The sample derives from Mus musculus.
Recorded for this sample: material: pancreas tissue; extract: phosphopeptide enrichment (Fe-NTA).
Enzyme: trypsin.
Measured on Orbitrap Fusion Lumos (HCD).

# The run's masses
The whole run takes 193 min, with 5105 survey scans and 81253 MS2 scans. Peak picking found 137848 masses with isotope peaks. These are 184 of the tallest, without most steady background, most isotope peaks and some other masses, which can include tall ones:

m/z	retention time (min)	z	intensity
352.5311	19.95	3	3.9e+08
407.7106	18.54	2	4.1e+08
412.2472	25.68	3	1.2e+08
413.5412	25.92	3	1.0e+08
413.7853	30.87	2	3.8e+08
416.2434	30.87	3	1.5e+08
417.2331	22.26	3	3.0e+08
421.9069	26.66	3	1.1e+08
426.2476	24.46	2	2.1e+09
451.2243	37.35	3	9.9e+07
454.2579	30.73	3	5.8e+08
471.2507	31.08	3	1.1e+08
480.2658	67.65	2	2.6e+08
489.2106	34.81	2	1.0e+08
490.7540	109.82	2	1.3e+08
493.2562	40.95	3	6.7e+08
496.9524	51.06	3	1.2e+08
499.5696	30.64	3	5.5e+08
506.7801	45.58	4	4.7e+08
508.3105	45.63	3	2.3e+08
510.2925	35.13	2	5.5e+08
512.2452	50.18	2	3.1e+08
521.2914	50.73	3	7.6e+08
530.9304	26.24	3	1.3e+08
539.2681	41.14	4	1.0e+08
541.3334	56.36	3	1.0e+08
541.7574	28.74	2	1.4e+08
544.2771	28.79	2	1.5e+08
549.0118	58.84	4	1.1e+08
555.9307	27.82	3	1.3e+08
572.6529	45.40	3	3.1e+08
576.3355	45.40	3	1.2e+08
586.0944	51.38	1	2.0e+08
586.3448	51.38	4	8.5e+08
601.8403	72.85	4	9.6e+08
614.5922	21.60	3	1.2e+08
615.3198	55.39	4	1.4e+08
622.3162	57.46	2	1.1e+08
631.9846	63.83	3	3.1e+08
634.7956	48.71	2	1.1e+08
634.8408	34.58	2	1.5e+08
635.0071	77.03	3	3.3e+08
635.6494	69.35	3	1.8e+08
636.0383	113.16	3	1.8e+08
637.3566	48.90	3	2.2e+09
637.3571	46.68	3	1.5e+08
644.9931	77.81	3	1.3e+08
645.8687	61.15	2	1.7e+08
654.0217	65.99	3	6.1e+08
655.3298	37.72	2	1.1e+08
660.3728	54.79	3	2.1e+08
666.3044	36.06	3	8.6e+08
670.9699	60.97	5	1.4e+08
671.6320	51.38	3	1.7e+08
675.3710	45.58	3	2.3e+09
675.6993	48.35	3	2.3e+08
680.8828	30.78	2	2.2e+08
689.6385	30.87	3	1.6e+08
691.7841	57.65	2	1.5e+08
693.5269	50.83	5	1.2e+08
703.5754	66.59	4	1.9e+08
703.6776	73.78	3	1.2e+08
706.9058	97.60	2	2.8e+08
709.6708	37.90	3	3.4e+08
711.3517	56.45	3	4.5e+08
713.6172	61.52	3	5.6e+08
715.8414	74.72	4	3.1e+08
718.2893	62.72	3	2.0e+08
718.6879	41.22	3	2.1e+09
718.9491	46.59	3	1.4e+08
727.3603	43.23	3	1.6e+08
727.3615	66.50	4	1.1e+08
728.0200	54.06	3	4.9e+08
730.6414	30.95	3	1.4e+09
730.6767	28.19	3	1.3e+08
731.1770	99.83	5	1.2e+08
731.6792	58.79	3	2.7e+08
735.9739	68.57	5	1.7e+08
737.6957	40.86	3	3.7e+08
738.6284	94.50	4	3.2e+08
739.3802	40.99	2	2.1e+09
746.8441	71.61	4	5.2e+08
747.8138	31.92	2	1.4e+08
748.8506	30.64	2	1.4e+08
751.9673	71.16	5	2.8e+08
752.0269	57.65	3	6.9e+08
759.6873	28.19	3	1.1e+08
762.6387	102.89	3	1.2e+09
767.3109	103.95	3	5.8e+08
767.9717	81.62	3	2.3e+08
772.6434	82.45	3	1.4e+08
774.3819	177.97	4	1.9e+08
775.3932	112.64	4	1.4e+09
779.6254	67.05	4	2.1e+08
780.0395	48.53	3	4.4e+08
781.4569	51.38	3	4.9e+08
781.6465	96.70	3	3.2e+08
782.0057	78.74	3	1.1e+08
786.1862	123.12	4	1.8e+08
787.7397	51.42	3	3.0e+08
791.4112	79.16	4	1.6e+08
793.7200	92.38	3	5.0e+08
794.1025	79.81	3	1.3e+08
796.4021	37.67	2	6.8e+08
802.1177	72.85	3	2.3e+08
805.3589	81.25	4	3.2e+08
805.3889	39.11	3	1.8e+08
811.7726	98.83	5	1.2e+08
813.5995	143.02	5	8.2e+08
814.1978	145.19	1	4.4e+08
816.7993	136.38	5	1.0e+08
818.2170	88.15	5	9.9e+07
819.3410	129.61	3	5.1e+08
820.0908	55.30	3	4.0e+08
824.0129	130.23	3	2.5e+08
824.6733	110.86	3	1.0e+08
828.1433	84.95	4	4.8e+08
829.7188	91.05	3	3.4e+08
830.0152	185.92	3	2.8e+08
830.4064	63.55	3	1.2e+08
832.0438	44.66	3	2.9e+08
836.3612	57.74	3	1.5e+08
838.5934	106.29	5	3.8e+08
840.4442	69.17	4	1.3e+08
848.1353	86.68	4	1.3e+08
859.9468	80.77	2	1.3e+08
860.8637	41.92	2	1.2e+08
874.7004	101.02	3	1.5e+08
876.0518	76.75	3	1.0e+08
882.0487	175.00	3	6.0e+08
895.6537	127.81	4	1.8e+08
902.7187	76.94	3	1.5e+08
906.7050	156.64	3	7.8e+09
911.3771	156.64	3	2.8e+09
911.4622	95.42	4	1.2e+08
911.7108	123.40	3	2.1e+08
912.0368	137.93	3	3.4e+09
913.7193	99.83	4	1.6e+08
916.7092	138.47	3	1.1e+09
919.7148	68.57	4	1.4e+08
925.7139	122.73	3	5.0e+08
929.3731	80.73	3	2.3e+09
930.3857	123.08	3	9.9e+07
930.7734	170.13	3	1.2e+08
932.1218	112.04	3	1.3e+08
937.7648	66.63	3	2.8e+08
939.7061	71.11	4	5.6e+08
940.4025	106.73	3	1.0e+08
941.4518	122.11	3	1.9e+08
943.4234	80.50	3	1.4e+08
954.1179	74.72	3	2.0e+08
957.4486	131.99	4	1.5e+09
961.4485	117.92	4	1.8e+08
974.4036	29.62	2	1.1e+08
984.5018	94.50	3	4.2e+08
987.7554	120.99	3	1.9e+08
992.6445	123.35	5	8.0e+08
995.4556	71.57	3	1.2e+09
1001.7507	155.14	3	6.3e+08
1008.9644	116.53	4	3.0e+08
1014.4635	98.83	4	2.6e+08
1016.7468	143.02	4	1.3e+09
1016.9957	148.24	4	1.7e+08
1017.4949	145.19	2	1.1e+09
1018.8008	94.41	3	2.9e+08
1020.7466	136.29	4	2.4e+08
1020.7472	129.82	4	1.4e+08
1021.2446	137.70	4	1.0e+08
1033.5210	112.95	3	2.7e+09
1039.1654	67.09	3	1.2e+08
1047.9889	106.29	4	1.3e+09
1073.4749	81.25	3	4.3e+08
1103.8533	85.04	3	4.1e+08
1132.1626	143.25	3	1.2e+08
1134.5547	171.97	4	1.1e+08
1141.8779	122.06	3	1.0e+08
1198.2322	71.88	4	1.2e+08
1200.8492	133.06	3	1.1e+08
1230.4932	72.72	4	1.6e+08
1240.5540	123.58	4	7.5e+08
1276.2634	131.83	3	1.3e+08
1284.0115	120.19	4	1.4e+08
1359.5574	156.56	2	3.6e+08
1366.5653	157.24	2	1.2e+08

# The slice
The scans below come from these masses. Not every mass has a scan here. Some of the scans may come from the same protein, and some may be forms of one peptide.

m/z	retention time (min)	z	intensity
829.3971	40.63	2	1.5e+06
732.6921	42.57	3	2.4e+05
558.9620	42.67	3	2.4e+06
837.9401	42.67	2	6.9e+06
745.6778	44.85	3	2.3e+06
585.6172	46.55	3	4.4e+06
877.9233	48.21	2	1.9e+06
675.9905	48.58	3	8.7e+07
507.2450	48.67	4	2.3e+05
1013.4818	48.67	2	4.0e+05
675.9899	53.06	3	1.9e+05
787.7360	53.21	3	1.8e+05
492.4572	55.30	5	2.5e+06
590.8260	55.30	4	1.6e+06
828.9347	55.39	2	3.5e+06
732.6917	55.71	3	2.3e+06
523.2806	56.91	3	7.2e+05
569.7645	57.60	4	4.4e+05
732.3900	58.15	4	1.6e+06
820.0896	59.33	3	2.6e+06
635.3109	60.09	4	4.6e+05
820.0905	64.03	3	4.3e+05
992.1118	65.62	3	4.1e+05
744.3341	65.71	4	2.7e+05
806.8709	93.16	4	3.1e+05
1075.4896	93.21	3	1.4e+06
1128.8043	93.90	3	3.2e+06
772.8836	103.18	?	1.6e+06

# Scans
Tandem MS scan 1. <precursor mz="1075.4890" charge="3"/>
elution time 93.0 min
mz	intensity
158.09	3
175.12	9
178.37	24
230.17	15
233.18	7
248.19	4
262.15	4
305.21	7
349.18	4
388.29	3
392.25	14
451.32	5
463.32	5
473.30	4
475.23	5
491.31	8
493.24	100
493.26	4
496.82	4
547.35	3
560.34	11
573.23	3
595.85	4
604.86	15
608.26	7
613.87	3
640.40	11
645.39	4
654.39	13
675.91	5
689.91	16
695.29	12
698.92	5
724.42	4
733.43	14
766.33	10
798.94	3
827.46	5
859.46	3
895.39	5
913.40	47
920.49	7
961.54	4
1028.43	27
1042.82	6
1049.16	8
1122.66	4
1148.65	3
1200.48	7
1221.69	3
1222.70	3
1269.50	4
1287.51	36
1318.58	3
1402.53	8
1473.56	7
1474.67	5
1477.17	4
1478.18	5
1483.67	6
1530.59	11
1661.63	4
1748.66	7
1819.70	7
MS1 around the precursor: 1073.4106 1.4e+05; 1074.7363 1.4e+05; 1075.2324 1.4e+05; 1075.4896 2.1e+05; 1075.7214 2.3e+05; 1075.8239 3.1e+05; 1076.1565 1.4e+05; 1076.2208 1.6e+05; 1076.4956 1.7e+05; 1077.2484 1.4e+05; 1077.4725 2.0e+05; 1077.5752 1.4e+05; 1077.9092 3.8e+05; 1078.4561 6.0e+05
Assignment: (tmtpro)-SVS(ph)K(tmtpro)ESVASMGADSGDDFASDGSSSR
P(correct): 95%
Next best: none close
Peak annotations: y1-NH3 (158.09), y1 (175.12), y2 (262.15), whole tag (305.21), y3 (349.18), b1 (392.25), a2 (463.32), b2-H2O (473.30), y5-H2O (475.23), b2 (491.31), y5 (493.24), b4-H3PO4++ (496.82), b3-H3PO4 (560.34), b6-H3PO4++ (604.86), y6 (608.26), b7-H3PO4++ (654.39), b8-H3PO4++ (689.91), y7 (695.29), b9-H3PO4++ (733.43), y8 (766.33), b10-H3PO4++ (798.94), b11-H3PO4++ (827.46), y9-H2O (895.39), y9 (913.40), b13-H3PO4++ (920.49), y10 (1028.43), precursor-H3PO4+++ (1042.82), y12 (1200.48), y13-H2O (1269.50), y13 (1287.51), y24-H3PO4++ (1318.58), y14 (1402.53), y15 (1473.56), y16 (1530.59), y17 (1661.63), y18 (1748.66), y19 (1819.70)

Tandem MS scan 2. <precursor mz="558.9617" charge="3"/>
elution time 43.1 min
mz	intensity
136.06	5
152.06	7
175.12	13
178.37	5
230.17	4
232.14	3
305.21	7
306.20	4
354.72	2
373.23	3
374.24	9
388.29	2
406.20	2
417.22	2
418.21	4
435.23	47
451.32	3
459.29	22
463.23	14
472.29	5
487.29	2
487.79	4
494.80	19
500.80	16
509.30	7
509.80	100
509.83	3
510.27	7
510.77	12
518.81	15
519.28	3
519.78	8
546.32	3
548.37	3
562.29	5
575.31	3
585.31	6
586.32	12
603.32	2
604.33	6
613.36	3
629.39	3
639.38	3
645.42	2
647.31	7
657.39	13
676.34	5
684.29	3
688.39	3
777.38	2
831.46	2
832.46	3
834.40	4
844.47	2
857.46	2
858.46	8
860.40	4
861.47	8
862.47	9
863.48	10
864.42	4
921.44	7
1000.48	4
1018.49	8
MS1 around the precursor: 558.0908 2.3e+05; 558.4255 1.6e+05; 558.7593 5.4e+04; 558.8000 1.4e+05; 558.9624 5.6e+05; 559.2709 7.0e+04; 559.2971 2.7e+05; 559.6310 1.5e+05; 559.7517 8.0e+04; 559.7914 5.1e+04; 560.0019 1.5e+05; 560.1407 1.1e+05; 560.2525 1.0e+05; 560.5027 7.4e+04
Assignment: (tmtpro)-PGPTPSGTNVGSSGR
P(correct): 99%
Next best: none close
Peak annotations: y1 (175.12), y2 (232.14), whole tag (305.21), y4 (406.20), b2 (459.29), y5 (463.23), y6 (562.29), a4 (629.39), b4-H2O (639.38), b4 (657.39), y7 (676.34), y8 (777.38), y9 (834.40), y10 (921.44), y11-H2O (1000.48), y11 (1018.49)

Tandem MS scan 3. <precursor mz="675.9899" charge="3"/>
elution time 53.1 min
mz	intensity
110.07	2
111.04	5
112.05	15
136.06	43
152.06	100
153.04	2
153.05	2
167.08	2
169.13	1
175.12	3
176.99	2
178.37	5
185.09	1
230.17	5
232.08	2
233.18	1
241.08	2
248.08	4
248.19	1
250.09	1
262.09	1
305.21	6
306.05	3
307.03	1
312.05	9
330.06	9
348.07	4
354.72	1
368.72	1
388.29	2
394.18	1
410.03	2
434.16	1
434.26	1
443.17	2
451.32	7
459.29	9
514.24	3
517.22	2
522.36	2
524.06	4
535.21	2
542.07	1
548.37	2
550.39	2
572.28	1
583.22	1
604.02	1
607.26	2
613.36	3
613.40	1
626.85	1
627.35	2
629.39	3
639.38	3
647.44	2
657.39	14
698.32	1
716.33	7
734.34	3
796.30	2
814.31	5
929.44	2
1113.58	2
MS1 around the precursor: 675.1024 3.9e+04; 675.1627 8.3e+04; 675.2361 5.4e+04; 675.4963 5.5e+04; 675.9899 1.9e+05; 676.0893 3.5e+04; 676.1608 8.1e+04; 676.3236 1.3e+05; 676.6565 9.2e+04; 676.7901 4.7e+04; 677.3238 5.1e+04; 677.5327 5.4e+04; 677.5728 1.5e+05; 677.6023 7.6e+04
Against scan 2, the neutral mass is about 351.08 Da heavier. Recurring here: that scan's b2 and b4. Shifted by that mass: scan 2's y2 to 583.22 (y5 here), y5 to 814.31 (y8 here).
Assignment: (tmtpro)-PGPTPSGTNVGSSGRS(ph)PS
P(correct): 85%
Next best: something else (15%)
Peak annotations: y2-H2O (185.09), whole tag (305.21), b2 (459.29), y6-H3PO4 (572.28), y5 (583.22), a4 (629.39), b4-H2O (639.38), b4 (657.39), y8-H3PO4 (716.33), y8-H2O (796.30), y8 (814.31), y10-H3PO4 (929.44), b9 (1113.58)

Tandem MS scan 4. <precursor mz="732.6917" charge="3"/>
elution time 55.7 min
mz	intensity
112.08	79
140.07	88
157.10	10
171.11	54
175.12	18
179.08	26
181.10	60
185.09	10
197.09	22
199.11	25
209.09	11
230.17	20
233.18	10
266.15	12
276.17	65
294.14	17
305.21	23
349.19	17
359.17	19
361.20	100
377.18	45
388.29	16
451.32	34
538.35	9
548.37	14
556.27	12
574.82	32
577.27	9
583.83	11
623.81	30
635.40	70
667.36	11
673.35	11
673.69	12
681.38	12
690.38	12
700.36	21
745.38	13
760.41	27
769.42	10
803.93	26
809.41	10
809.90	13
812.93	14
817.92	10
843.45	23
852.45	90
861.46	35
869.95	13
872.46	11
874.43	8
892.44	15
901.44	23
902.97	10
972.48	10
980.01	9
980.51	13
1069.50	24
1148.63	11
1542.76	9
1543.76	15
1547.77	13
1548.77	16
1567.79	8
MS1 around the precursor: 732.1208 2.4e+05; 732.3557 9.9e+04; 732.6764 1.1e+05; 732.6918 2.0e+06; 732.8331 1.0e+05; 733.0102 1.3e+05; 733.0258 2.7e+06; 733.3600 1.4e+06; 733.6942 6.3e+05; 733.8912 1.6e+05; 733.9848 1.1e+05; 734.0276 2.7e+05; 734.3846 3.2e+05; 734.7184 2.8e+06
Assignment: (ac)-PGPTPSGTNVGSSGRS(ph)PSK(tmtpro)
P(correct): 70%
Next best: (ac)-PGPTPSGTNVGS(ph)SGRSPSK(tmtpro) (15%); (ac)-PGPTPSGTNVGSS(ph)GRSPSK(tmtpro) (10%)
Too few site-determining ions to place the modification firmly.
Peak annotations for the first candidate: a1 (112.08), b1 (140.07), VG internal (157.10), PT-CO internal (171.11), b2-H2O (179.08), PT-H2O internal (181.10), PS internal (185.09), b2 (197.09), PT internal (199.11), a3 (266.15), b3 (294.14), whole tag (305.21), b4-H2O (377.18), y1 (451.32), y2 (538.35), PSGTNV internal (556.27), y9-H3PO4++ (574.82), y9++ (623.81), y3 (635.40), y11-H3PO4++ (681.38), y13-H3PO4++ (760.41), y14-H3PO4++ (803.93), y15-H3PO4++ (852.45), y15-H2O++ (892.44), y15++ (901.44), y16-H3PO4++ (902.97), y18-H3PO4++ (980.01), y18-H3PO4++ 13C (980.51), y9-H3PO4 (1148.63), y12-H2O (1542.76), y12-H2O 13C (1543.76)

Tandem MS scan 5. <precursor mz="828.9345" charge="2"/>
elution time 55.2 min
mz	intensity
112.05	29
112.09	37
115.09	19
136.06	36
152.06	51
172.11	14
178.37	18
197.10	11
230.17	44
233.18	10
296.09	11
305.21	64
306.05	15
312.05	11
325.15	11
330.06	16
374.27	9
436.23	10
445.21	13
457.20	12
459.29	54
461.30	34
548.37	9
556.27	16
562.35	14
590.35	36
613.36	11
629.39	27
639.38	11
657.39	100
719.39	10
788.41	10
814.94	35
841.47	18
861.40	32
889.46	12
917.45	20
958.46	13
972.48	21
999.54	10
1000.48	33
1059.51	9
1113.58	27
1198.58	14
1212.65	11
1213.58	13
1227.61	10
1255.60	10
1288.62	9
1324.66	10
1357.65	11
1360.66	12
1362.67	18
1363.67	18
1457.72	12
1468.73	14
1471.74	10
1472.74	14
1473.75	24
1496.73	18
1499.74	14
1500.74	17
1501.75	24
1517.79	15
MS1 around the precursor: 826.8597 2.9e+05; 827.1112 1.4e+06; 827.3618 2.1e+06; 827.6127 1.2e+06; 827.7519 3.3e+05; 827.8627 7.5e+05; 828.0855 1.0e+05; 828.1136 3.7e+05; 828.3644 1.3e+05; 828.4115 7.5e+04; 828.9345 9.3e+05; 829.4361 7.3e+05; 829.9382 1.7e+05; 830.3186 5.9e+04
Assignment: (tmtpro)-PGPTPSGTNVGSS(-h2o)GR
P(correct): 35%
Next best: (tmtpro)-PGPTPSGTNVGS(-h2o)SGR (35%); something else (30%)
Too few site-determining ions to place the modification firmly.
Peak annotations for the first candidate: immonium R-NH3 (112.09), whole tag (305.21), a1 (374.27), y5 (445.21), PSGTN internal (457.20), b2 (459.29), PSGTNV internal (556.27), a4 (629.39), b4-H2O (639.38), b4 (657.39), b6 (841.47), b8 (999.54), y11 (1000.48), b9 (1113.58), y13 (1198.58), b10 (1212.65), y14 (1255.60)

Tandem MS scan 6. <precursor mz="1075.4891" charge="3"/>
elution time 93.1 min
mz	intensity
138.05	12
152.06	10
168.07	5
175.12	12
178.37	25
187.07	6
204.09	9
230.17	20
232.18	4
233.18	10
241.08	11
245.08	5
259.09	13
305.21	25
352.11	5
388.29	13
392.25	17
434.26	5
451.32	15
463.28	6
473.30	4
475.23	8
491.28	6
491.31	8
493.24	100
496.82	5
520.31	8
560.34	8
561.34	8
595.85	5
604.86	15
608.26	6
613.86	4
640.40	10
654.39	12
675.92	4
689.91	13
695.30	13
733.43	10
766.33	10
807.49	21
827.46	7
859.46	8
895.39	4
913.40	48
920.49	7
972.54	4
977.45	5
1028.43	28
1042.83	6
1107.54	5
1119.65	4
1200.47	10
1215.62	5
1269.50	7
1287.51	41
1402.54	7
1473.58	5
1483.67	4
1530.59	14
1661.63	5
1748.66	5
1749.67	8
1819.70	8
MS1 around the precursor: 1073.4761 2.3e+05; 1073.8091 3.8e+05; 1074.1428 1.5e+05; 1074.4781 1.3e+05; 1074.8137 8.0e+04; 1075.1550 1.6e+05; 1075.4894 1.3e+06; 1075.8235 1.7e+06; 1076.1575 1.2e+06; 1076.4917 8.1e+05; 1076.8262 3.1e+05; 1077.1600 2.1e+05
Same precursor as scan 1 and at about the same time. The peaks in common include that scan's y12, y13, y14, y15, y16, y17, y18 and y19.
Assignment: (tmtpro)-SVS(ph)K(tmtpro)ESVASMGADSGDDFASDGSSSR
P(correct): 98%
Next best: none close
Peak annotations: y1 (175.12), AD internal (187.07), whole tag (305.21), b1 (392.25), b2-H2O (473.30), y5-H2O (475.23), b2 (491.31), y5 (493.24), b4-H3PO4++ (496.82), b3-H3PO4 (560.34), b5-H3PO4++ (561.34), b6-H3PO4++ (604.86), y6 (608.26), b7-H3PO4++ (654.39), b8-H3PO4++ (689.91), y7 (695.30), b9-H3PO4++ (733.43), y8 (766.33), b11-H3PO4++ (827.46), y9-H2O (895.39), y9 (913.40), b13-H3PO4++ (920.49), y10 (1028.43), precursor-H3PO4+++ (1042.83), b17-H3PO4++ (1107.54), y12 (1200.47), y13-H2O (1269.50), y13 (1287.51), y14 (1402.54), y15 (1473.58), y16 (1530.59), y17 (1661.63), y18 (1748.66), y18 13C (1749.67), y19 (1819.70)

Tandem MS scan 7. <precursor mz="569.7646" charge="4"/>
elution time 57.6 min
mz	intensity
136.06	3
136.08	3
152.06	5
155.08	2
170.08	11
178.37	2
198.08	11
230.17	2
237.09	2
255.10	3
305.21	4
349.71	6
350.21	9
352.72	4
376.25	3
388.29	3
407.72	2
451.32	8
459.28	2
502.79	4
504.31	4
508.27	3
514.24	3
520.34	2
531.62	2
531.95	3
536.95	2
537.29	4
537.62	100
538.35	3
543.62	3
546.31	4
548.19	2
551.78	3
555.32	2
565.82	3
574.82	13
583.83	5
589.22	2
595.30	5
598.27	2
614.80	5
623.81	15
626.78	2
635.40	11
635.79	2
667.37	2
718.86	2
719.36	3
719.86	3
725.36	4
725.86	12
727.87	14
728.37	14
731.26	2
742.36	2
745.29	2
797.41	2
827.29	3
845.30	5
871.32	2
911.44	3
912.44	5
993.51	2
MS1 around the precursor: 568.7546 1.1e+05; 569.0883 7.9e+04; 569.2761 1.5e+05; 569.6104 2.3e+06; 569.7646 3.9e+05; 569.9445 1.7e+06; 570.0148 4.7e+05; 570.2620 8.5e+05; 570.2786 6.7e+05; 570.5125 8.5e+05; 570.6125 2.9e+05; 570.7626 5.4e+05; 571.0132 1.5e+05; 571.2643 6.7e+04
Assignment: (ac)-PGPT(ph)PSGTNVGSSGRS(ph)PSK(tmtpro)
P(correct): 55%
Next best: (ac)-PGPTPS(ph)GTNVGSSGRS(ph)PSK(tmtpro) (20%); (ac)-PGPTPSGT(ph)NVGSSGRS(ph)PSK(tmtpro) (15%)
Too few site-determining ions to place the modification firmly.
Peak annotations for the first candidate: whole tag (305.21), y4-H3PO4++ (352.72), y1 (451.32), y6-H3PO4++ (459.28), y7-H3PO4++ (502.79), y6++ (508.27), y2-H2O (520.34), y2 (538.35), y8-H3PO4++ (546.31), y7++ (551.78), y9-H3PO4++ (574.82), y8++ (595.30), y9-H2O++ (614.80), y9++ (623.81), y3 (635.40)

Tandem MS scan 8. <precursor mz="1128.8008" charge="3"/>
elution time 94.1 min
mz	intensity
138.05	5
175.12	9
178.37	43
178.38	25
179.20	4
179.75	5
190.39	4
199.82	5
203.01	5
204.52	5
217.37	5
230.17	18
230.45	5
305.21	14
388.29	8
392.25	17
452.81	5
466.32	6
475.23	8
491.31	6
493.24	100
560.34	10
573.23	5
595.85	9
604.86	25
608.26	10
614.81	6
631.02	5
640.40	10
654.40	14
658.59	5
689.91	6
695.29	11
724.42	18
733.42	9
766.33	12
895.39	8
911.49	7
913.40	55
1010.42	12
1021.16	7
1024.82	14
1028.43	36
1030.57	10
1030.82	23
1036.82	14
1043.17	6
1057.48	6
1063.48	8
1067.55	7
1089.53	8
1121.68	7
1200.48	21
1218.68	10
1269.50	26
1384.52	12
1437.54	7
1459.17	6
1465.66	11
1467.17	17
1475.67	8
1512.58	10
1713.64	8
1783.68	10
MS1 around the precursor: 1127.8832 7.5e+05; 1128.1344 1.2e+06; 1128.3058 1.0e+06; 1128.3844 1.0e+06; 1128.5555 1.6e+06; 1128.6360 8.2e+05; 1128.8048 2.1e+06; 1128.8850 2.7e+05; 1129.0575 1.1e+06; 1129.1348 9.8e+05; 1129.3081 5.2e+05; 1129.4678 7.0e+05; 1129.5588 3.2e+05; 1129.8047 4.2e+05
Compared with scan 6, the neutral mass is about 159.94 Da heavier. Shared peaks include that scan's y1, y5, y6, y7, y8, y9, y10 and y12.
Assignment: (tmtpro)-SVS(ph)K(tmtpro)ESVAS(ph)MGADS(ph)GDDFASDGSSSR
P(correct): 80%
Next best: (tmtpro)-SVSK(tmtpro)ES(ph)VAS(ph)MGADS(ph)GDDFASDGSSSR (20%)
Too few site-determining ions to place the modification firmly.
Peak annotations for the first candidate: y1 (175.12), whole tag (305.21), b1 (392.25), y5-H2O (475.23), b2 (491.31), y5 (493.24), b3-H3PO4 (560.34), b6-H3PO4++ (604.86), y6 (608.26), b7-H3PO4++ (654.40), b8-H3PO4++ (689.91), y7 (695.29), y8 (766.33), y9-H2O (895.39), y9 (913.40), y10-H2O (1010.42), y10 (1028.43), b5-H3PO4 (1121.68), y12 (1200.48), y13-H3PO4 (1269.50), y14-H3PO4 (1384.52), y16-H3PO4 (1512.58)

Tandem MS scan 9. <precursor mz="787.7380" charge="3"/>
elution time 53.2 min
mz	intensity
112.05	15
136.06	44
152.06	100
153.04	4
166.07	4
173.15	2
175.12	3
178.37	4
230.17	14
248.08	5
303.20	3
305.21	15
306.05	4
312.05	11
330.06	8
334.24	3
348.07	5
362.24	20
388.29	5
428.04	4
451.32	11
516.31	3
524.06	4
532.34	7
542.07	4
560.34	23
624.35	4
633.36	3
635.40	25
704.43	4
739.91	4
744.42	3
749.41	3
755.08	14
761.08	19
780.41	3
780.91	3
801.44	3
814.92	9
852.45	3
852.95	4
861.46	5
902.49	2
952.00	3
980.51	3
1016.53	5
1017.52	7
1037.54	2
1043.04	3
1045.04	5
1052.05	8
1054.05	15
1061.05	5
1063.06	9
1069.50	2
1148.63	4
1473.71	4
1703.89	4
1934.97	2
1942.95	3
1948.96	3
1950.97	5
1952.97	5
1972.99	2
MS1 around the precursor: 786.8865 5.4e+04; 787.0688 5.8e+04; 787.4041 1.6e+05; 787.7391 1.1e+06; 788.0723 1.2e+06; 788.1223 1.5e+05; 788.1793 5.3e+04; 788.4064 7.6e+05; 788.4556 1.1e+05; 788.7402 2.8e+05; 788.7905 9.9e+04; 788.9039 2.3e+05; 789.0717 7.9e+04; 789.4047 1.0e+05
Assignment: (tmtpro)-GPTPSGTNVGSSGRS(ph)PSK(tmtpro)
P(correct): 95%
Next best: none close
Peak annotations: whole tag (305.21), a1 (334.24), b1 (362.24), y1 (451.32), a3 (532.34), b3 (560.34), y10-H3PO4++ (624.35), y3 (635.40), y4-H3PO4 (704.43), b5 (744.42), precursor-H3PO4+++ (755.08), b14++ (780.41), b14++ 13C (780.91), b6 (801.44), b15-H3PO4++ (814.92), y15-H3PO4++ (852.45), y15-H3PO4++ 13C (852.95), b7 (902.49), b8 (1016.53), y9-H3PO4 (1148.63), y15-H3PO4 (1703.89)

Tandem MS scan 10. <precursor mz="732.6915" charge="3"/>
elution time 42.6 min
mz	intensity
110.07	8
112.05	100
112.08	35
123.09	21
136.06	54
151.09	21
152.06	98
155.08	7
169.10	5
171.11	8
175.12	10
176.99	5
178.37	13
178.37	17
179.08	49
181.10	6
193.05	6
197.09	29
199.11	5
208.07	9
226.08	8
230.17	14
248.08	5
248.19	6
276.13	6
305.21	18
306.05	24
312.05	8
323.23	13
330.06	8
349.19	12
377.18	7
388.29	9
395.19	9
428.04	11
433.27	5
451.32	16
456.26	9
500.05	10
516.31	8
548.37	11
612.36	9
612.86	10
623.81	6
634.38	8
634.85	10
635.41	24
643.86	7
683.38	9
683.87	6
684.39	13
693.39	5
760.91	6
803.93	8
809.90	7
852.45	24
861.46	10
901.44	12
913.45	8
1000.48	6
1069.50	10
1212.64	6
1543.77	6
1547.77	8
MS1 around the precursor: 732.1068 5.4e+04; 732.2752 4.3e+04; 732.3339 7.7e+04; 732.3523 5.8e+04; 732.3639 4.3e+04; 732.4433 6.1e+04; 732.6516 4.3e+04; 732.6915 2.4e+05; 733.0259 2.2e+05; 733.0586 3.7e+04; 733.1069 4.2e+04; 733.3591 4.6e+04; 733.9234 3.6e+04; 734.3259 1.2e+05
Relative to scan 9, the neutral mass is about 165.14 Da lighter. Recurring here: that scan's y1 and y3. Shifted by that mass: that scan's b1 to 197.09 (b2 here), b3 to 395.19 (b4 here).
Assignment: (ac)-PGPTPSGTNVGSSGRS(ph)PSK(tmtpro)
P(correct): 65%
Next best: (ac)-PGPTPSGTNVGS(ph)SGRSPSK(tmtpro) (10%); (ac)-PGPTPSGTNVGSS(ph)GRSPSK(tmtpro) (10%); something else (15%)
Too few site-determining ions to place the modification firmly.
Peak annotations for the first candidate: a1 (112.08), a2 (169.10), b2-H2O (179.08), b2 (197.09), b3-H2O (276.13), whole tag (305.21), b4-H2O (377.18), b4 (395.19), y1 (451.32), y9++ (623.81), y3 (635.41), y14-H3PO4++ (803.93), y15-H3PO4++ (852.45), y15++ (901.44)

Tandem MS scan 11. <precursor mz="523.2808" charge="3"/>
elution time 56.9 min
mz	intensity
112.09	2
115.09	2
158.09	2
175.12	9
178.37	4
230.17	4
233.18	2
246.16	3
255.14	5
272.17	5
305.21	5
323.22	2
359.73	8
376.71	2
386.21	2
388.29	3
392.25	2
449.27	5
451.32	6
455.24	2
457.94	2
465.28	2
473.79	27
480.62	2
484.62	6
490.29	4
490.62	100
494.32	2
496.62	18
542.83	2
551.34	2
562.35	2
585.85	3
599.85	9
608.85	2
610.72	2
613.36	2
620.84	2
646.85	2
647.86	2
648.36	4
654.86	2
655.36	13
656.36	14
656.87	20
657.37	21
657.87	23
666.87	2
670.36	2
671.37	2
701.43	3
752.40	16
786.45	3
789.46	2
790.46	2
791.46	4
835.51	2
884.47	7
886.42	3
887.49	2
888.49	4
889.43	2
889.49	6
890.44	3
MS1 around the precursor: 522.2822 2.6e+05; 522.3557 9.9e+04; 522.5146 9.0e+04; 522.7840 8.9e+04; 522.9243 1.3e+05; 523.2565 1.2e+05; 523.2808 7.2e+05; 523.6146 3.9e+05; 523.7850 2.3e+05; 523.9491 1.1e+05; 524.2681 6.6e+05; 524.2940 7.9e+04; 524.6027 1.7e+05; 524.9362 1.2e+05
Assignment: (tmtpro)-GSIRPSIS(ph)NPR
P(correct): 85%
Next best: (tmtpro)-GSIRPS(ph)ISNPR (10%)
Too few site-determining ions to place the modification firmly.
Peak annotations for the first candidate: immonium R-NH3 (112.09), y1-NH3 (158.09), y1 (175.12), y2-NH3 (255.14), y2 (272.17), whole tag (305.21), b4++ (359.73), y7-H3PO4++ (376.71), y3 (386.21), b2 (449.27), y4-H3PO4 (455.24), precursor-H3PO4+++ (490.62), b8-H3PO4++ (542.83), b3 (562.35), b9-H3PO4++ (599.85), b4-NH3 (701.43), y7-H3PO4 (752.40)

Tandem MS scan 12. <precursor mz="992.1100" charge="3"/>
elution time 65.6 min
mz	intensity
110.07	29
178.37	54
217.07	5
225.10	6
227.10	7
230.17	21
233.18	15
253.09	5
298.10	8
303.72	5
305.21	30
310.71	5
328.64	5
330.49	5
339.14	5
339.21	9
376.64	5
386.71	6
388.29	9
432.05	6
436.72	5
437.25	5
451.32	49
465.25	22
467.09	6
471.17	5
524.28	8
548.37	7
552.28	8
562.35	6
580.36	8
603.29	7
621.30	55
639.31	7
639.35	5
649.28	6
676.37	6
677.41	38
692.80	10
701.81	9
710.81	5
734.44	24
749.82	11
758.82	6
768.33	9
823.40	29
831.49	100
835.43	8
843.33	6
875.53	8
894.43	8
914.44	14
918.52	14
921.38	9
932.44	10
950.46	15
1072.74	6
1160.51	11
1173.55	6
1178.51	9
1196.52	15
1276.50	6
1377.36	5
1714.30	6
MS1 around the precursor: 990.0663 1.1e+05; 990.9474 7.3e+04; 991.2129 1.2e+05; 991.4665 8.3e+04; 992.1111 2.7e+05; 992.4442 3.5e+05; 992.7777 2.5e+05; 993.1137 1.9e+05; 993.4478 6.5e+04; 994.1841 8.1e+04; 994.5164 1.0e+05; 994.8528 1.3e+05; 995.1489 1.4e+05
Assignment: (tmtpro)-C(cam)SSPVDMDHS(ph)NAEGGQSPGPEK(tmtpro)
P(correct): 99%
Next best: none close
Peak annotations: immonium H (110.07), DH-CO internal (225.10), PE internal (227.10), DH internal (253.09), whole tag (305.21), y3++ (339.21), a1 (437.25), y1 (451.32), b1 (465.25), a2 (524.28), b2 (552.28), y2-H2O (562.35), y2 (580.36), b3-H2O (621.30), b3 (639.31), y3 (677.41), b10-H3PO4++ (701.81), y4 (734.44), b11-H3PO4++ (758.82), y5 (831.49), b5 (835.43), b12++ (843.33), y6 (918.52), b6-H2O (932.44), b6 (950.46), b8-H2O (1178.51), b8 (1196.52)

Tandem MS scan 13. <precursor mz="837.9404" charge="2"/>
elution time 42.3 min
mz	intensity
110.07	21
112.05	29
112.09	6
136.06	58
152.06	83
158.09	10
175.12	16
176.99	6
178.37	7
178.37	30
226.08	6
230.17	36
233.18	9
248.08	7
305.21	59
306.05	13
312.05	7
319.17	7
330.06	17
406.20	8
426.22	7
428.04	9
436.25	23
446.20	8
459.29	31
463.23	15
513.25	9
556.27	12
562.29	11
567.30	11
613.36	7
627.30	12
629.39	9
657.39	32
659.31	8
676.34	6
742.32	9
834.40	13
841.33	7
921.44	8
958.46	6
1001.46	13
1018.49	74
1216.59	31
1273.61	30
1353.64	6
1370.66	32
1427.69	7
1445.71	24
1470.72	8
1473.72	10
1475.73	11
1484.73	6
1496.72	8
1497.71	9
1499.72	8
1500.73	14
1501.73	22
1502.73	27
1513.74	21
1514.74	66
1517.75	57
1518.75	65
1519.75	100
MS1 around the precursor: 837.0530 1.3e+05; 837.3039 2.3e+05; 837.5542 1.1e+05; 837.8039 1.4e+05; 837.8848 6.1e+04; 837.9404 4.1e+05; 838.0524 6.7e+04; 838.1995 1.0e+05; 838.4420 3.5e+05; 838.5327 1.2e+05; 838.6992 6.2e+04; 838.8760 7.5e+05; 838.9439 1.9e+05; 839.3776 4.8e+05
Same neutral mass as scan 2, at another charge. The peaks in common include scan 2's y1, y4, y5, y6, y7, y9, y10 and y11.
Assignment: (tmtpro)-PGPTPSGTNVGSSGR
P(correct): 99%
Next best: none close
Peak annotations: immonium R-NH3 (112.09), y1-NH3 (158.09), y1 (175.12), whole tag (305.21), y3 (319.17), y4 (406.20), y5-NH3 (446.20), b2 (459.29), y5 (463.23), PSGTNV internal (556.27), y6 (562.29), a4 (629.39), b4 (657.39), y7-NH3 (659.31), y7 (676.34), y9 (834.40), y10 (921.44), y11-NH3 (1001.46), y11 (1018.49), y13 (1216.59), y14 (1273.61)

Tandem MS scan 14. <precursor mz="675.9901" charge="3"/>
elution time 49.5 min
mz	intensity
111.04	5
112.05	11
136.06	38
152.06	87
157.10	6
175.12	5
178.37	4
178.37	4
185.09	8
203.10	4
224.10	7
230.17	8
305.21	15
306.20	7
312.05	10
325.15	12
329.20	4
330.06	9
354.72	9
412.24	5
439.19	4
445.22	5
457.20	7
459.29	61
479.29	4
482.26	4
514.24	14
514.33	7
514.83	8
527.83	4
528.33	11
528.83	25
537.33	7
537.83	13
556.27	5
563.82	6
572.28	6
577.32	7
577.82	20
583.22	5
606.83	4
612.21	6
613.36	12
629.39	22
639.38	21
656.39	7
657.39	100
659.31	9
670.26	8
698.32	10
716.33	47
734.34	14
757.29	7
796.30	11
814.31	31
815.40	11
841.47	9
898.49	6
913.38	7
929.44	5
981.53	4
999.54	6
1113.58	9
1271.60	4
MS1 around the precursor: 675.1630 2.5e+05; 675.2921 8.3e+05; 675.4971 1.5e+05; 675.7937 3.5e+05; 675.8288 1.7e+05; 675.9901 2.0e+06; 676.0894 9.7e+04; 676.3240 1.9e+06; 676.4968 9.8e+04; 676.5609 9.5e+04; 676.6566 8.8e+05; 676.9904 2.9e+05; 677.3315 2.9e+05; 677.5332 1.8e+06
Same precursor as scan 3, but 4 min earlier. The peaks in common include that scan's b2, b4, b9, y5 and y8.
Assignment: (tmtpro)-PGPTPSGTNVGSSGRS(ph)PS
P(correct): 95%
Next best: none close
Peak annotations: VG internal (157.10), y2-H2O (185.09), y2 (203.10), whole tag (305.21), PSGTN internal (457.20), b2 (459.29), PSGTNV internal (556.27), y6-H3PO4 (572.28), y5 (583.22), a4 (629.39), b4-H2O (639.38), b4 (657.39), y7-H3PO4 (659.31), y6 (670.26), y8-H3PO4 (716.33), y7 (757.29), y8-H2O (796.30), y8 (814.31), y9-H3PO4 (815.40), b6 (841.47), b7 (898.49), y9 (913.38), y10-H3PO4 (929.44), b8-H2O (981.53), b8 (999.54), b9 (1113.58), y14-H3PO4 (1271.60)

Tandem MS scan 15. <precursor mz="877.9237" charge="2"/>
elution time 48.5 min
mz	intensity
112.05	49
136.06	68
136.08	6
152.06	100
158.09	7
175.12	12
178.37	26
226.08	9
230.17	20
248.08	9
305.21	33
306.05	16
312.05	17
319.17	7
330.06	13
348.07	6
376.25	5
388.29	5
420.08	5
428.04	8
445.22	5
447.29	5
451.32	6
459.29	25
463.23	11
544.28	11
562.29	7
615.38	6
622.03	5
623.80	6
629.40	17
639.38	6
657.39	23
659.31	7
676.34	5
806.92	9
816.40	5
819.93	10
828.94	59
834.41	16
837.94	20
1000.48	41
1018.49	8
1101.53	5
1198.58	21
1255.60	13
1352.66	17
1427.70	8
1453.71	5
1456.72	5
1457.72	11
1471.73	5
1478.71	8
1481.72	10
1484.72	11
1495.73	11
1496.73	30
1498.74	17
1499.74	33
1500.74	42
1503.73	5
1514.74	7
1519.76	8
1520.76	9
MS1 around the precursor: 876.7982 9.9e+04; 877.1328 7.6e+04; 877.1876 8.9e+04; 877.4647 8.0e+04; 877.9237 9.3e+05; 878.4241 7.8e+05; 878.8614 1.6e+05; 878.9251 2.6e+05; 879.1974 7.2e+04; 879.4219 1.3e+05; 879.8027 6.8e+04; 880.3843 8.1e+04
Relative to scan 13, this peptide measures about 79.97 Da heavier. Recurring here: scan 13's b2, b4, y1, y3, y5, y6, y7 and y9.
Assignment: (tmtpro)-PGPTPS(ph)GTNVGSSGR
P(correct): 90%
Next best: none close
Peak annotations: y1-NH3 (158.09), y1 (175.12), whole tag (305.21), y3 (319.17), y5-H2O (445.22), b2 (459.29), y5 (463.23), y6-H2O (544.28), y6 (562.29), a4 (629.40), b4-H2O (639.38), b4 (657.39), y7-NH3 (659.31), y7 (676.34), y9-H2O (816.40), precursor-H3PO4++ (828.94), y9 (834.41), y11-H3PO4 (1000.48), y12-H3PO4 (1101.53), y13-H3PO4 (1198.58), y14-H3PO4 (1255.60)

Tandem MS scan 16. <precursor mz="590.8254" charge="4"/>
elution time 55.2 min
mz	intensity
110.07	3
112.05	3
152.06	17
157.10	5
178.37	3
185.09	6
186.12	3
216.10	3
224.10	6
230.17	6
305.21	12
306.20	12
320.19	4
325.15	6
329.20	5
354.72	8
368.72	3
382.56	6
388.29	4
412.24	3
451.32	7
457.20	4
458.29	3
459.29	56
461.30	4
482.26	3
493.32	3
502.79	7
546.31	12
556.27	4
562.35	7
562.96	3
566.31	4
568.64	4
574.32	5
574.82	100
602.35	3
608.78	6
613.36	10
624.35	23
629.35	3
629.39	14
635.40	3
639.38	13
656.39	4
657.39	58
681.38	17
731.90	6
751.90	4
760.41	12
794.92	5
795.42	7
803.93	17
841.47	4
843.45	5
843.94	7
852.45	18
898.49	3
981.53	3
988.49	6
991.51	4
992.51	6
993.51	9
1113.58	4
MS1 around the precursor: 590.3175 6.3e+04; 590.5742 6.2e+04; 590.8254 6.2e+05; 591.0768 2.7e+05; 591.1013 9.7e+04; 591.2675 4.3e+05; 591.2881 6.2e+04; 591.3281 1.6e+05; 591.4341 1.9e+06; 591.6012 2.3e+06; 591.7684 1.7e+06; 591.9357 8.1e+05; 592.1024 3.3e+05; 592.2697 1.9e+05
Assignment: (tmtpro)-PGPTPSGTNVGSSGRS(-h2o)PSK(tmtpro)
P(correct): 40%
Next best: (tmtpro)-PGPTPSGTNVGSS(-h2o)GRSPSK(tmtpro) (40%); something else (20%)
Too few site-determining ions to place the modification firmly.
Peak annotations for the first candidate: VG internal (157.10), PS internal (185.09), TN internal (216.10), whole tag (305.21), y1 (451.32), PSGTN internal (457.20), b2 (459.29), y7++ (502.79), y8++ (546.31), PSGTNV internal (556.27), y9-NH3++ (566.31), y15+++ (568.64), y9++ (574.82), y10++ (624.35), a4 (629.39), y3 (635.40), b4-H2O (639.38), b4 (657.39), y11++ (681.38), y12++ (731.90), y13-NH3++ (751.90), y13++ (760.41), y14-H2O++ (794.92), y14-NH3++ (795.42), y14++ (803.93), b6 (841.47), y15-H2O++ (843.45), y15-NH3++ (843.94), y15++ (852.45), b7 (898.49), b8-H2O (981.53), b9 (1113.58)

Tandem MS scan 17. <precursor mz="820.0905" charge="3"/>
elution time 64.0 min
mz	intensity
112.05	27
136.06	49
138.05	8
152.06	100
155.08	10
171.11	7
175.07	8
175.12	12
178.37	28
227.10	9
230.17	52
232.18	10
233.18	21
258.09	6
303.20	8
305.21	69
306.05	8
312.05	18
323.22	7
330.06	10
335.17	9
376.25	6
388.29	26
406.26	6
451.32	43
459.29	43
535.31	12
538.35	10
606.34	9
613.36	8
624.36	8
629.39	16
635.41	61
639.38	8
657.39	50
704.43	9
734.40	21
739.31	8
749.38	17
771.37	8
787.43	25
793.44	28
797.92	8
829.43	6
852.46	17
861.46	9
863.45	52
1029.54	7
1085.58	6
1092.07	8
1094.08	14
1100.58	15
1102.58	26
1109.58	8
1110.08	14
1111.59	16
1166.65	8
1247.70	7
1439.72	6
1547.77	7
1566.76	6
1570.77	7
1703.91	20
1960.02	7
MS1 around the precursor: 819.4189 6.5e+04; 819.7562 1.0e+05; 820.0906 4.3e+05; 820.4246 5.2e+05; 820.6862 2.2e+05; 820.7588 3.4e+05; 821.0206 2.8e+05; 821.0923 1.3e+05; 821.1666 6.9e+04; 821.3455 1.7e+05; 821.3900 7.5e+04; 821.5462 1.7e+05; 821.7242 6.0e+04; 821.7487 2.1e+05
Against scan 9, this peptide measures about 97.06 Da heavier. Recurring here: scan 9's y1 and y3. Shifted by that mass: scan 9's b1 to 459.29 (b2 here), b3 to 657.39 (b4 here).
Assignment: (tmtpro)-PGPTPSGTNVGSSGRS(ph)PSK(tmtpro)
P(correct): 80%
Next best: (tmtpro)-PGPTPS(ph)GTNVGSSGRSPSK(tmtpro) (5%); something else (15%)
Too few site-determining ions to place the modification firmly.
Peak annotations for the first candidate: whole tag (305.21), y1 (451.32), b2 (459.29), y2 (538.35), y10-H3PO4++ (624.36), a4 (629.39), y3 (635.41), b4-H2O (639.38), b4 (657.39), y4-H3PO4 (704.43), precursor-H3PO4+++ (787.43), y15-H3PO4++ (852.46), b16-H3PO4++ (863.45), y10-H3PO4 (1247.70), y15-H3PO4 (1703.91)

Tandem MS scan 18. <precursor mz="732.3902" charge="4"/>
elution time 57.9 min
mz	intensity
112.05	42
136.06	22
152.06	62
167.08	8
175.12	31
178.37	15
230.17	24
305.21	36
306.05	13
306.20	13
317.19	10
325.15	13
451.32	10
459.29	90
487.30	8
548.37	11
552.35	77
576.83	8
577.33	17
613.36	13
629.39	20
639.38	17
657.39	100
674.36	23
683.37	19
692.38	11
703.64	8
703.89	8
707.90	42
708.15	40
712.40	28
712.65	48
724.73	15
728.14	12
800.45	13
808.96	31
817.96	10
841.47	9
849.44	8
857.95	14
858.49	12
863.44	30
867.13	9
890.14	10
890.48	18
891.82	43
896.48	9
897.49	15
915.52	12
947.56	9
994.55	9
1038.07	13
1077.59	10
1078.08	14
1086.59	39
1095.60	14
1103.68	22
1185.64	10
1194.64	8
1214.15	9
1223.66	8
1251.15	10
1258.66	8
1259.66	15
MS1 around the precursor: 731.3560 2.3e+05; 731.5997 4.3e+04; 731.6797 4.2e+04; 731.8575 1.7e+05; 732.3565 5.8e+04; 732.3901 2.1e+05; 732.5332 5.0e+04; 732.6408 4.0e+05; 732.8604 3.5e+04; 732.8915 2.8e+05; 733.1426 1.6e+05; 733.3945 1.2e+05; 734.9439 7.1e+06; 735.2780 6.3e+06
Against scan 14, the neutral mass is about 900.58 Da heavier. Recurring here: scan 14's b2, b4 and b6. Moved by the same mass: scan 14's y2 to 1103.68 (y8 here).
Assignment: (tmtpro)-PGPTPSGTNVGSSGRS(ph)PSK(tmtpro)AVAAR
P(correct): 90%
Next best: none close
Peak annotations: y1 (175.12), whole tag (305.21), y3 (317.19), b2 (459.29), y5 (487.30), y8++ (552.35), a4 (629.39), b4-H2O (639.38), b4 (657.39), precursor-H3PO4++++ (707.90), precursor-H3PO4++++ 13C (708.15), precursor-NH3++++ (728.14), y14-H3PO4++ (808.96), b6 (841.47), y14-NH3++ (849.44), y14++ (857.95), y15-H3PO4++ (858.49), b16-H3PO4++ (863.44), y16-H3PO4++ (915.52), y18-H3PO4++ (994.55), y19-H3PO4++ (1038.07), y20-H3PO4++ (1086.59), y8 (1103.68), y22-H3PO4++ (1185.64), b10-H2O (1194.64), y23-H3PO4++ (1214.15)

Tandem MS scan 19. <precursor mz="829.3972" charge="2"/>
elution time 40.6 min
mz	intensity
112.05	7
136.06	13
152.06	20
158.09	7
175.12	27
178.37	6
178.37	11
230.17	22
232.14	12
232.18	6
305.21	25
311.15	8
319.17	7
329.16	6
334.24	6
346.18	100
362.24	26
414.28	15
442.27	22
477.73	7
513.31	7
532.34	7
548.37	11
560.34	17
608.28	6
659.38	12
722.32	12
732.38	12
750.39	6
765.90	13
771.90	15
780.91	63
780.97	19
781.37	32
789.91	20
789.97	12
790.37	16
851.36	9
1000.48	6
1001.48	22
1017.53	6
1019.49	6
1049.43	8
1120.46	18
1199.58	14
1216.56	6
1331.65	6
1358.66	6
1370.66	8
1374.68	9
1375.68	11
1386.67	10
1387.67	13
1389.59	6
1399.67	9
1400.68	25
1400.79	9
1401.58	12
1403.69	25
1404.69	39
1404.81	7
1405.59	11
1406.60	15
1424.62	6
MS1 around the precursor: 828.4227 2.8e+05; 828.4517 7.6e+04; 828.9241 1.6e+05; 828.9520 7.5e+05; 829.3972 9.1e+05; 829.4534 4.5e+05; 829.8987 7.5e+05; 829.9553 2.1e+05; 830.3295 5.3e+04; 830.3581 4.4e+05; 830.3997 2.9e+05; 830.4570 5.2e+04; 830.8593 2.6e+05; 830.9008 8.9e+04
Assignment: (tmtpro)-GPTPS(ph)GTNVGSSGR
P(correct): 35%
Next best: (tmtpro)-GPTPSGT(ph)NVGSSGR (20%); (tmtpro)-GPTPSGTNVGS(ph)SGR (15%); something else (30%)
Too few site-determining ions to place the modification firmly.
Peak annotations for the first candidate: y1-NH3 (158.09), y1 (175.12), y2 (232.14), whole tag (305.21), y3 (319.17), a1 (334.24), b1 (362.24), a3 (532.34), b3 (560.34), y11-H3PO4 (1000.48)

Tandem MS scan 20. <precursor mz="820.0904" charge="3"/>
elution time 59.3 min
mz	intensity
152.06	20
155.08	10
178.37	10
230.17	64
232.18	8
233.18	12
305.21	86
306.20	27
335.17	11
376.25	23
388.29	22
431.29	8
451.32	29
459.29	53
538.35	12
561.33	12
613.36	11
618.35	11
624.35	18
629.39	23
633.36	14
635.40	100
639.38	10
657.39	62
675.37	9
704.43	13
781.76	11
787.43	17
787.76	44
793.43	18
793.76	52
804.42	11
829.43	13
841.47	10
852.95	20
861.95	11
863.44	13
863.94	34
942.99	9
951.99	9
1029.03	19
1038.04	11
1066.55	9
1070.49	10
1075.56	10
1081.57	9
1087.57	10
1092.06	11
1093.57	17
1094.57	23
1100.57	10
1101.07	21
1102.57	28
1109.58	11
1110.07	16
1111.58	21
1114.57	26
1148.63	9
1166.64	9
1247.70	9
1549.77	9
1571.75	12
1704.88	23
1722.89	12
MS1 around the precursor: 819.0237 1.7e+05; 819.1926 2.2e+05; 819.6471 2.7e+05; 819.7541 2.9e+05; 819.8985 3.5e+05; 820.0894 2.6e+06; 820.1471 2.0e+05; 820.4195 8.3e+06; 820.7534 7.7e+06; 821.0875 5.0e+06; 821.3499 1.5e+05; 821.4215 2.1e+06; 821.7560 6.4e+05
Compared with scan 9, the neutral mass is about 97.06 Da heavier. Shared peaks include scan 9's y1 and y3. Shifted by that mass: that scan's b1 to 459.29 (b2 here), b3 to 657.39 (b4 here), b5 to 841.47 (b6 here).
Assignment: (tmtpro)-PGPTPSGTNVGSSGRS(ph)PSK(tmtpro)
P(correct): 85%
Next best: (tmtpro)-PGPTPSGT(ph)NVGSSGRSPSK(tmtpro) (5%)
Too few site-determining ions to place the modification firmly.
Peak annotations for the first candidate: whole tag (305.21), a2 (431.29), y1 (451.32), b2 (459.29), y2 (538.35), y10-H3PO4++ (624.35), a4 (629.39), y3 (635.40), b4-H2O (639.38), b4 (657.39), y4-H3PO4 (704.43), precursor-H3PO4+++ (787.43), precursor-H3PO4+++ 13C (787.76), b6 (841.47), b16-H3PO4++ (863.44), y9-H3PO4 (1148.63), y10-H3PO4 (1247.70)

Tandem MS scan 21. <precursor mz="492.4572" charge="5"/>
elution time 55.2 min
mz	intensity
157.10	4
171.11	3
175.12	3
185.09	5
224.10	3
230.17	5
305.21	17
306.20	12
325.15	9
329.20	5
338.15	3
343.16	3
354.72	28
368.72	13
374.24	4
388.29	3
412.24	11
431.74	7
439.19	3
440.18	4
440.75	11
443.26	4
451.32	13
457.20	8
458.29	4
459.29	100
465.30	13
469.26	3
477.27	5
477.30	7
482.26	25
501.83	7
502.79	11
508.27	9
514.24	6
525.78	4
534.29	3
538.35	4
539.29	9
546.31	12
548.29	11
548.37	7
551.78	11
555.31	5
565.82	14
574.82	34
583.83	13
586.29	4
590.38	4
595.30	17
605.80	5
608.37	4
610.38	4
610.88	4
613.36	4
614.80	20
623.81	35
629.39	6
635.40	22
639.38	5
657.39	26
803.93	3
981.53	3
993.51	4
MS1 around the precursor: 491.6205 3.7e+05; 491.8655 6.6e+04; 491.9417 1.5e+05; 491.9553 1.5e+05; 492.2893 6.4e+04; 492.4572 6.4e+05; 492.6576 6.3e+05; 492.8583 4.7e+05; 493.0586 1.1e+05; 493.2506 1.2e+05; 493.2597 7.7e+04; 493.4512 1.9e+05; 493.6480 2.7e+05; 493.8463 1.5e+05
Same neutral mass as scan 20, in a different charge state, but 4 min earlier. Recurring here: that scan's b2, b4, y1, y2 and y3.
Assignment: (tmtpro)-PGPTPSGTNVGSSGRS(ph)PSK(tmtpro)
P(correct): 80%
Next best: (tmtpro)-PGPTPS(ph)GTNVGSSGRSPSK(tmtpro) (15%); (tmtpro)-PGPTPSGTNVGSS(ph)GRSPSK(tmtpro) (5%)
Too few site-determining ions to place the modification firmly.
Peak annotations for the first candidate: VG internal (157.10), PS internal (185.09), whole tag (305.21), TPSG internal (343.16), y1 (451.32), PSGTN internal (457.20), b2 (459.29), y7-H3PO4++ (502.79), y6++ (508.27), y2 (538.35), y8-H3PO4++ (546.31), y7++ (551.78), y9-H3PO4++ (574.82), y8-H2O++ (586.29), y8++ (595.30), y9-H2O++ (614.80), y9++ (623.81), a4 (629.39), y3 (635.40), b4-H2O (639.38), b4 (657.39), y14-H3PO4++ (803.93), b8-H2O (981.53)

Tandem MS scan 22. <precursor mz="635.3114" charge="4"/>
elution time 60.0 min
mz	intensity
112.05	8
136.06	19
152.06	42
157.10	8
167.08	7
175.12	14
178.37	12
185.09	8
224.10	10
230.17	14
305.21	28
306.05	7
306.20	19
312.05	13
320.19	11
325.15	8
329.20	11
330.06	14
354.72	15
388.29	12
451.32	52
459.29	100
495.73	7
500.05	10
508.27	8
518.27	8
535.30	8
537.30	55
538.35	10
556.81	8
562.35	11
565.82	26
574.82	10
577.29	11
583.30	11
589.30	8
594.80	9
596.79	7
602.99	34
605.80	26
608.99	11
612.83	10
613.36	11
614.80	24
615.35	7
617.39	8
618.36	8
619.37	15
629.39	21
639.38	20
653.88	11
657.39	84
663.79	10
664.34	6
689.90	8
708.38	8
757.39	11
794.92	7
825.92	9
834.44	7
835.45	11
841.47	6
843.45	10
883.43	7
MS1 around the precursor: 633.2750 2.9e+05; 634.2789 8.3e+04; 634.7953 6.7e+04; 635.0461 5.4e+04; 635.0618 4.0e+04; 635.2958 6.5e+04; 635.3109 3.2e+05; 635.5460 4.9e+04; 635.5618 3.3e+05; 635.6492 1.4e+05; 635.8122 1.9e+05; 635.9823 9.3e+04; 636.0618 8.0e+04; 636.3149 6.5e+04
Assignment: (tmtpro)-PGPTPSGTNVGSS(ph)GRS(ph)PSK(tmtpro)
P(correct): 40%
Next best: (tmtpro)-PGPTPSGTNVGS(ph)SGRS(ph)PSK(tmtpro) (30%); something else (30%)
Too few site-determining ions to place the modification firmly.
Peak annotations for the first candidate: whole tag (305.21), y1 (451.32), b2 (459.29), y6++ (508.27), y2 (538.35), y9-H3PO4++ (614.80), y3-H2O (617.39), a4 (629.39), b4-H2O (639.38), b4 (657.39), y9++ (663.79), y10-H3PO4++ (664.34), b6 (841.47)

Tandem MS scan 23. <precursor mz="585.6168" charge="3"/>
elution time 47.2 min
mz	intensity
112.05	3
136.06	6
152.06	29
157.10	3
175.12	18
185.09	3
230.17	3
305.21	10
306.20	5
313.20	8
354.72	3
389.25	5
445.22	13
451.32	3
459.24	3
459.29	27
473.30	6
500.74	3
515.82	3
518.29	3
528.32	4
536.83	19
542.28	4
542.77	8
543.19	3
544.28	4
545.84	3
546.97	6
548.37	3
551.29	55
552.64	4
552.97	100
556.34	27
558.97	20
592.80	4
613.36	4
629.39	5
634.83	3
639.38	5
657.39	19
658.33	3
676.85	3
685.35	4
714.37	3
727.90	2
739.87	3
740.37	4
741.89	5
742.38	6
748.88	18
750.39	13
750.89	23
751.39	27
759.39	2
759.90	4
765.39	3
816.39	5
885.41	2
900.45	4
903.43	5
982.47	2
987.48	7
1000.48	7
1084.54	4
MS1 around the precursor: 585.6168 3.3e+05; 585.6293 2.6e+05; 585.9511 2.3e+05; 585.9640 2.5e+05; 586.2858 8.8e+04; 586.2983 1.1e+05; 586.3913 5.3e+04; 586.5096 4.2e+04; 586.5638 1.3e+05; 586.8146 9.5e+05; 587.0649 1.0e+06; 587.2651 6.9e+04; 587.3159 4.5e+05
The same neutral mass as scan 15, in a different charge state. A modification may sit on another residue here, which would move the fragments between the two sites. Recurring here: scan 15's b2, b4 and y1.
Assignment: (tmtpro)-PGPTPSGTNVGSS(ph)GR
P(correct): 55%
Next best: (tmtpro)-PGPTPSGTNVGS(ph)SGR (45%)
Too few site-determining ions to place the modification firmly.
Peak annotations for the first candidate: y1 (175.12), whole tag (305.21), y5-H3PO4 (445.22), b2 (459.29), y11-H3PO4++ (500.74), y5 (543.19), y6-H3PO4 (544.28), b3 (556.34), a4 (629.39), b4-H2O (639.38), b4 (657.39), y7-H3PO4 (658.33), y9-H3PO4 (816.39), y10-H3PO4 (903.43), y11-H3PO4 (1000.48)

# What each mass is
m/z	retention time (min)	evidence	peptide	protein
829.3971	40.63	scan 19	(tmtpro)-GPTPS(ph)GTNVGSSGR (only a guess)	Sec61b, if the peptide is right
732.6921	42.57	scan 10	(ac)-PGPTPSGTNVGSSGRS(ph)PSK(tmtpro) (site uncertain)	Sec61b
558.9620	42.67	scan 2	(tmtpro)-PGPTPSGTNVGSSGR	Sec61b
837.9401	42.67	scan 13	(tmtpro)-PGPTPSGTNVGSSGR	Sec61b
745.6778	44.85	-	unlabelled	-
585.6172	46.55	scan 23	(tmtpro)-PGPTPSGTNVGSS(ph)GR (site uncertain)	Sec61b
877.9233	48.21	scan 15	(tmtpro)-PGPTPS(ph)GTNVGSSGR	Sec61b
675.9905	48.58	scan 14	(tmtpro)-PGPTPSGTNVGSSGRS(ph)PS	Sec61b
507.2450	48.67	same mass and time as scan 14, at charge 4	(tmtpro)-PGPTPSGTNVGSSGRS(ph)PS	Sec61b
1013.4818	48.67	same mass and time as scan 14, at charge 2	(tmtpro)-PGPTPSGTNVGSSGRS(ph)PS	Sec61b
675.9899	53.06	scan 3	(tmtpro)-PGPTPSGTNVGSSGRS(ph)PS	Sec61b
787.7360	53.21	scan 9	(tmtpro)-GPTPSGTNVGSSGRS(ph)PSK(tmtpro)	Sec61b
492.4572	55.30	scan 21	(tmtpro)-PGPTPSGTNVGSSGRS(ph)PSK(tmtpro) (site uncertain)	Sec61b
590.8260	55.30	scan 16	(tmtpro)-PGPTPSGTNVGSSGRS(-h2o)PSK(tmtpro) (only a guess)	Sec61b, if the peptide is right
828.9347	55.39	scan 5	(tmtpro)-PGPTPSGTNVGSS(-h2o)GR (only a guess)	Sec61b, if the peptide is right
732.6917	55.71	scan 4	(ac)-PGPTPSGTNVGSSGRS(ph)PSK(tmtpro) (site uncertain)	Sec61b
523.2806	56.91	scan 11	(tmtpro)-GSIRPSIS(ph)NPR (site uncertain)	Golga1
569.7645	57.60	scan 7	(ac)-PGPT(ph)PSGTNVGSSGRS(ph)PSK(tmtpro) (site uncertain)	Sec61b
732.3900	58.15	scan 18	(tmtpro)-PGPTPSGTNVGSSGRS(ph)PSK(tmtpro)AVAAR	Sec61b
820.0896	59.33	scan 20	(tmtpro)-PGPTPSGTNVGSSGRS(ph)PSK(tmtpro) (site uncertain)	Sec61b
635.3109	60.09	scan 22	(tmtpro)-PGPTPSGTNVGSS(ph)GRS(ph)PSK(tmtpro) (only a guess)	Sec61b, if the peptide is right
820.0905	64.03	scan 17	(tmtpro)-PGPTPSGTNVGSSGRS(ph)PSK(tmtpro) (site uncertain)	Sec61b
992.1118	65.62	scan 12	(tmtpro)-C(cam)SSPVDMDHS(ph)NAEGGQSPGPEK(tmtpro)	Ppp6r2
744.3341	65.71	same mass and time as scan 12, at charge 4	(tmtpro)-C(cam)SSPVDMDHS(ph)NAEGGQSPGPEK(tmtpro)	Ppp6r2
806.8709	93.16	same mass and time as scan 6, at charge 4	(tmtpro)-SVS(ph)K(tmtpro)ESVASMGADSGDDFASDGSSSR	Golga1
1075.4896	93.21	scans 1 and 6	(tmtpro)-SVS(ph)K(tmtpro)ESVASMGADSGDDFASDGSSSR	Golga1
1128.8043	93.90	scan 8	(tmtpro)-SVS(ph)K(tmtpro)ESVAS(ph)MGADS(ph)GDDFASDGSSSR (site uncertain)	Golga1
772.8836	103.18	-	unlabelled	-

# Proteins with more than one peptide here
- Scans 1, 6, 8 and 11: 2 peptides of Golgin subfamily A member 1 (Golga1, Q9CW79). These scans cover residues 28-53 and 744-754 of its 758 residues.
- Scans 2, 3, 4, 7, 9, 10, 13, 14, 15, 17, 18, 20, 21 and 23: 5 peptides of Protein transport protein Sec61 subunit beta (Sec61b, Q9CQS8). These scans cover residues 2-25 of its 96 residues. Scans 5, 16, 19 and 22 may belong here too.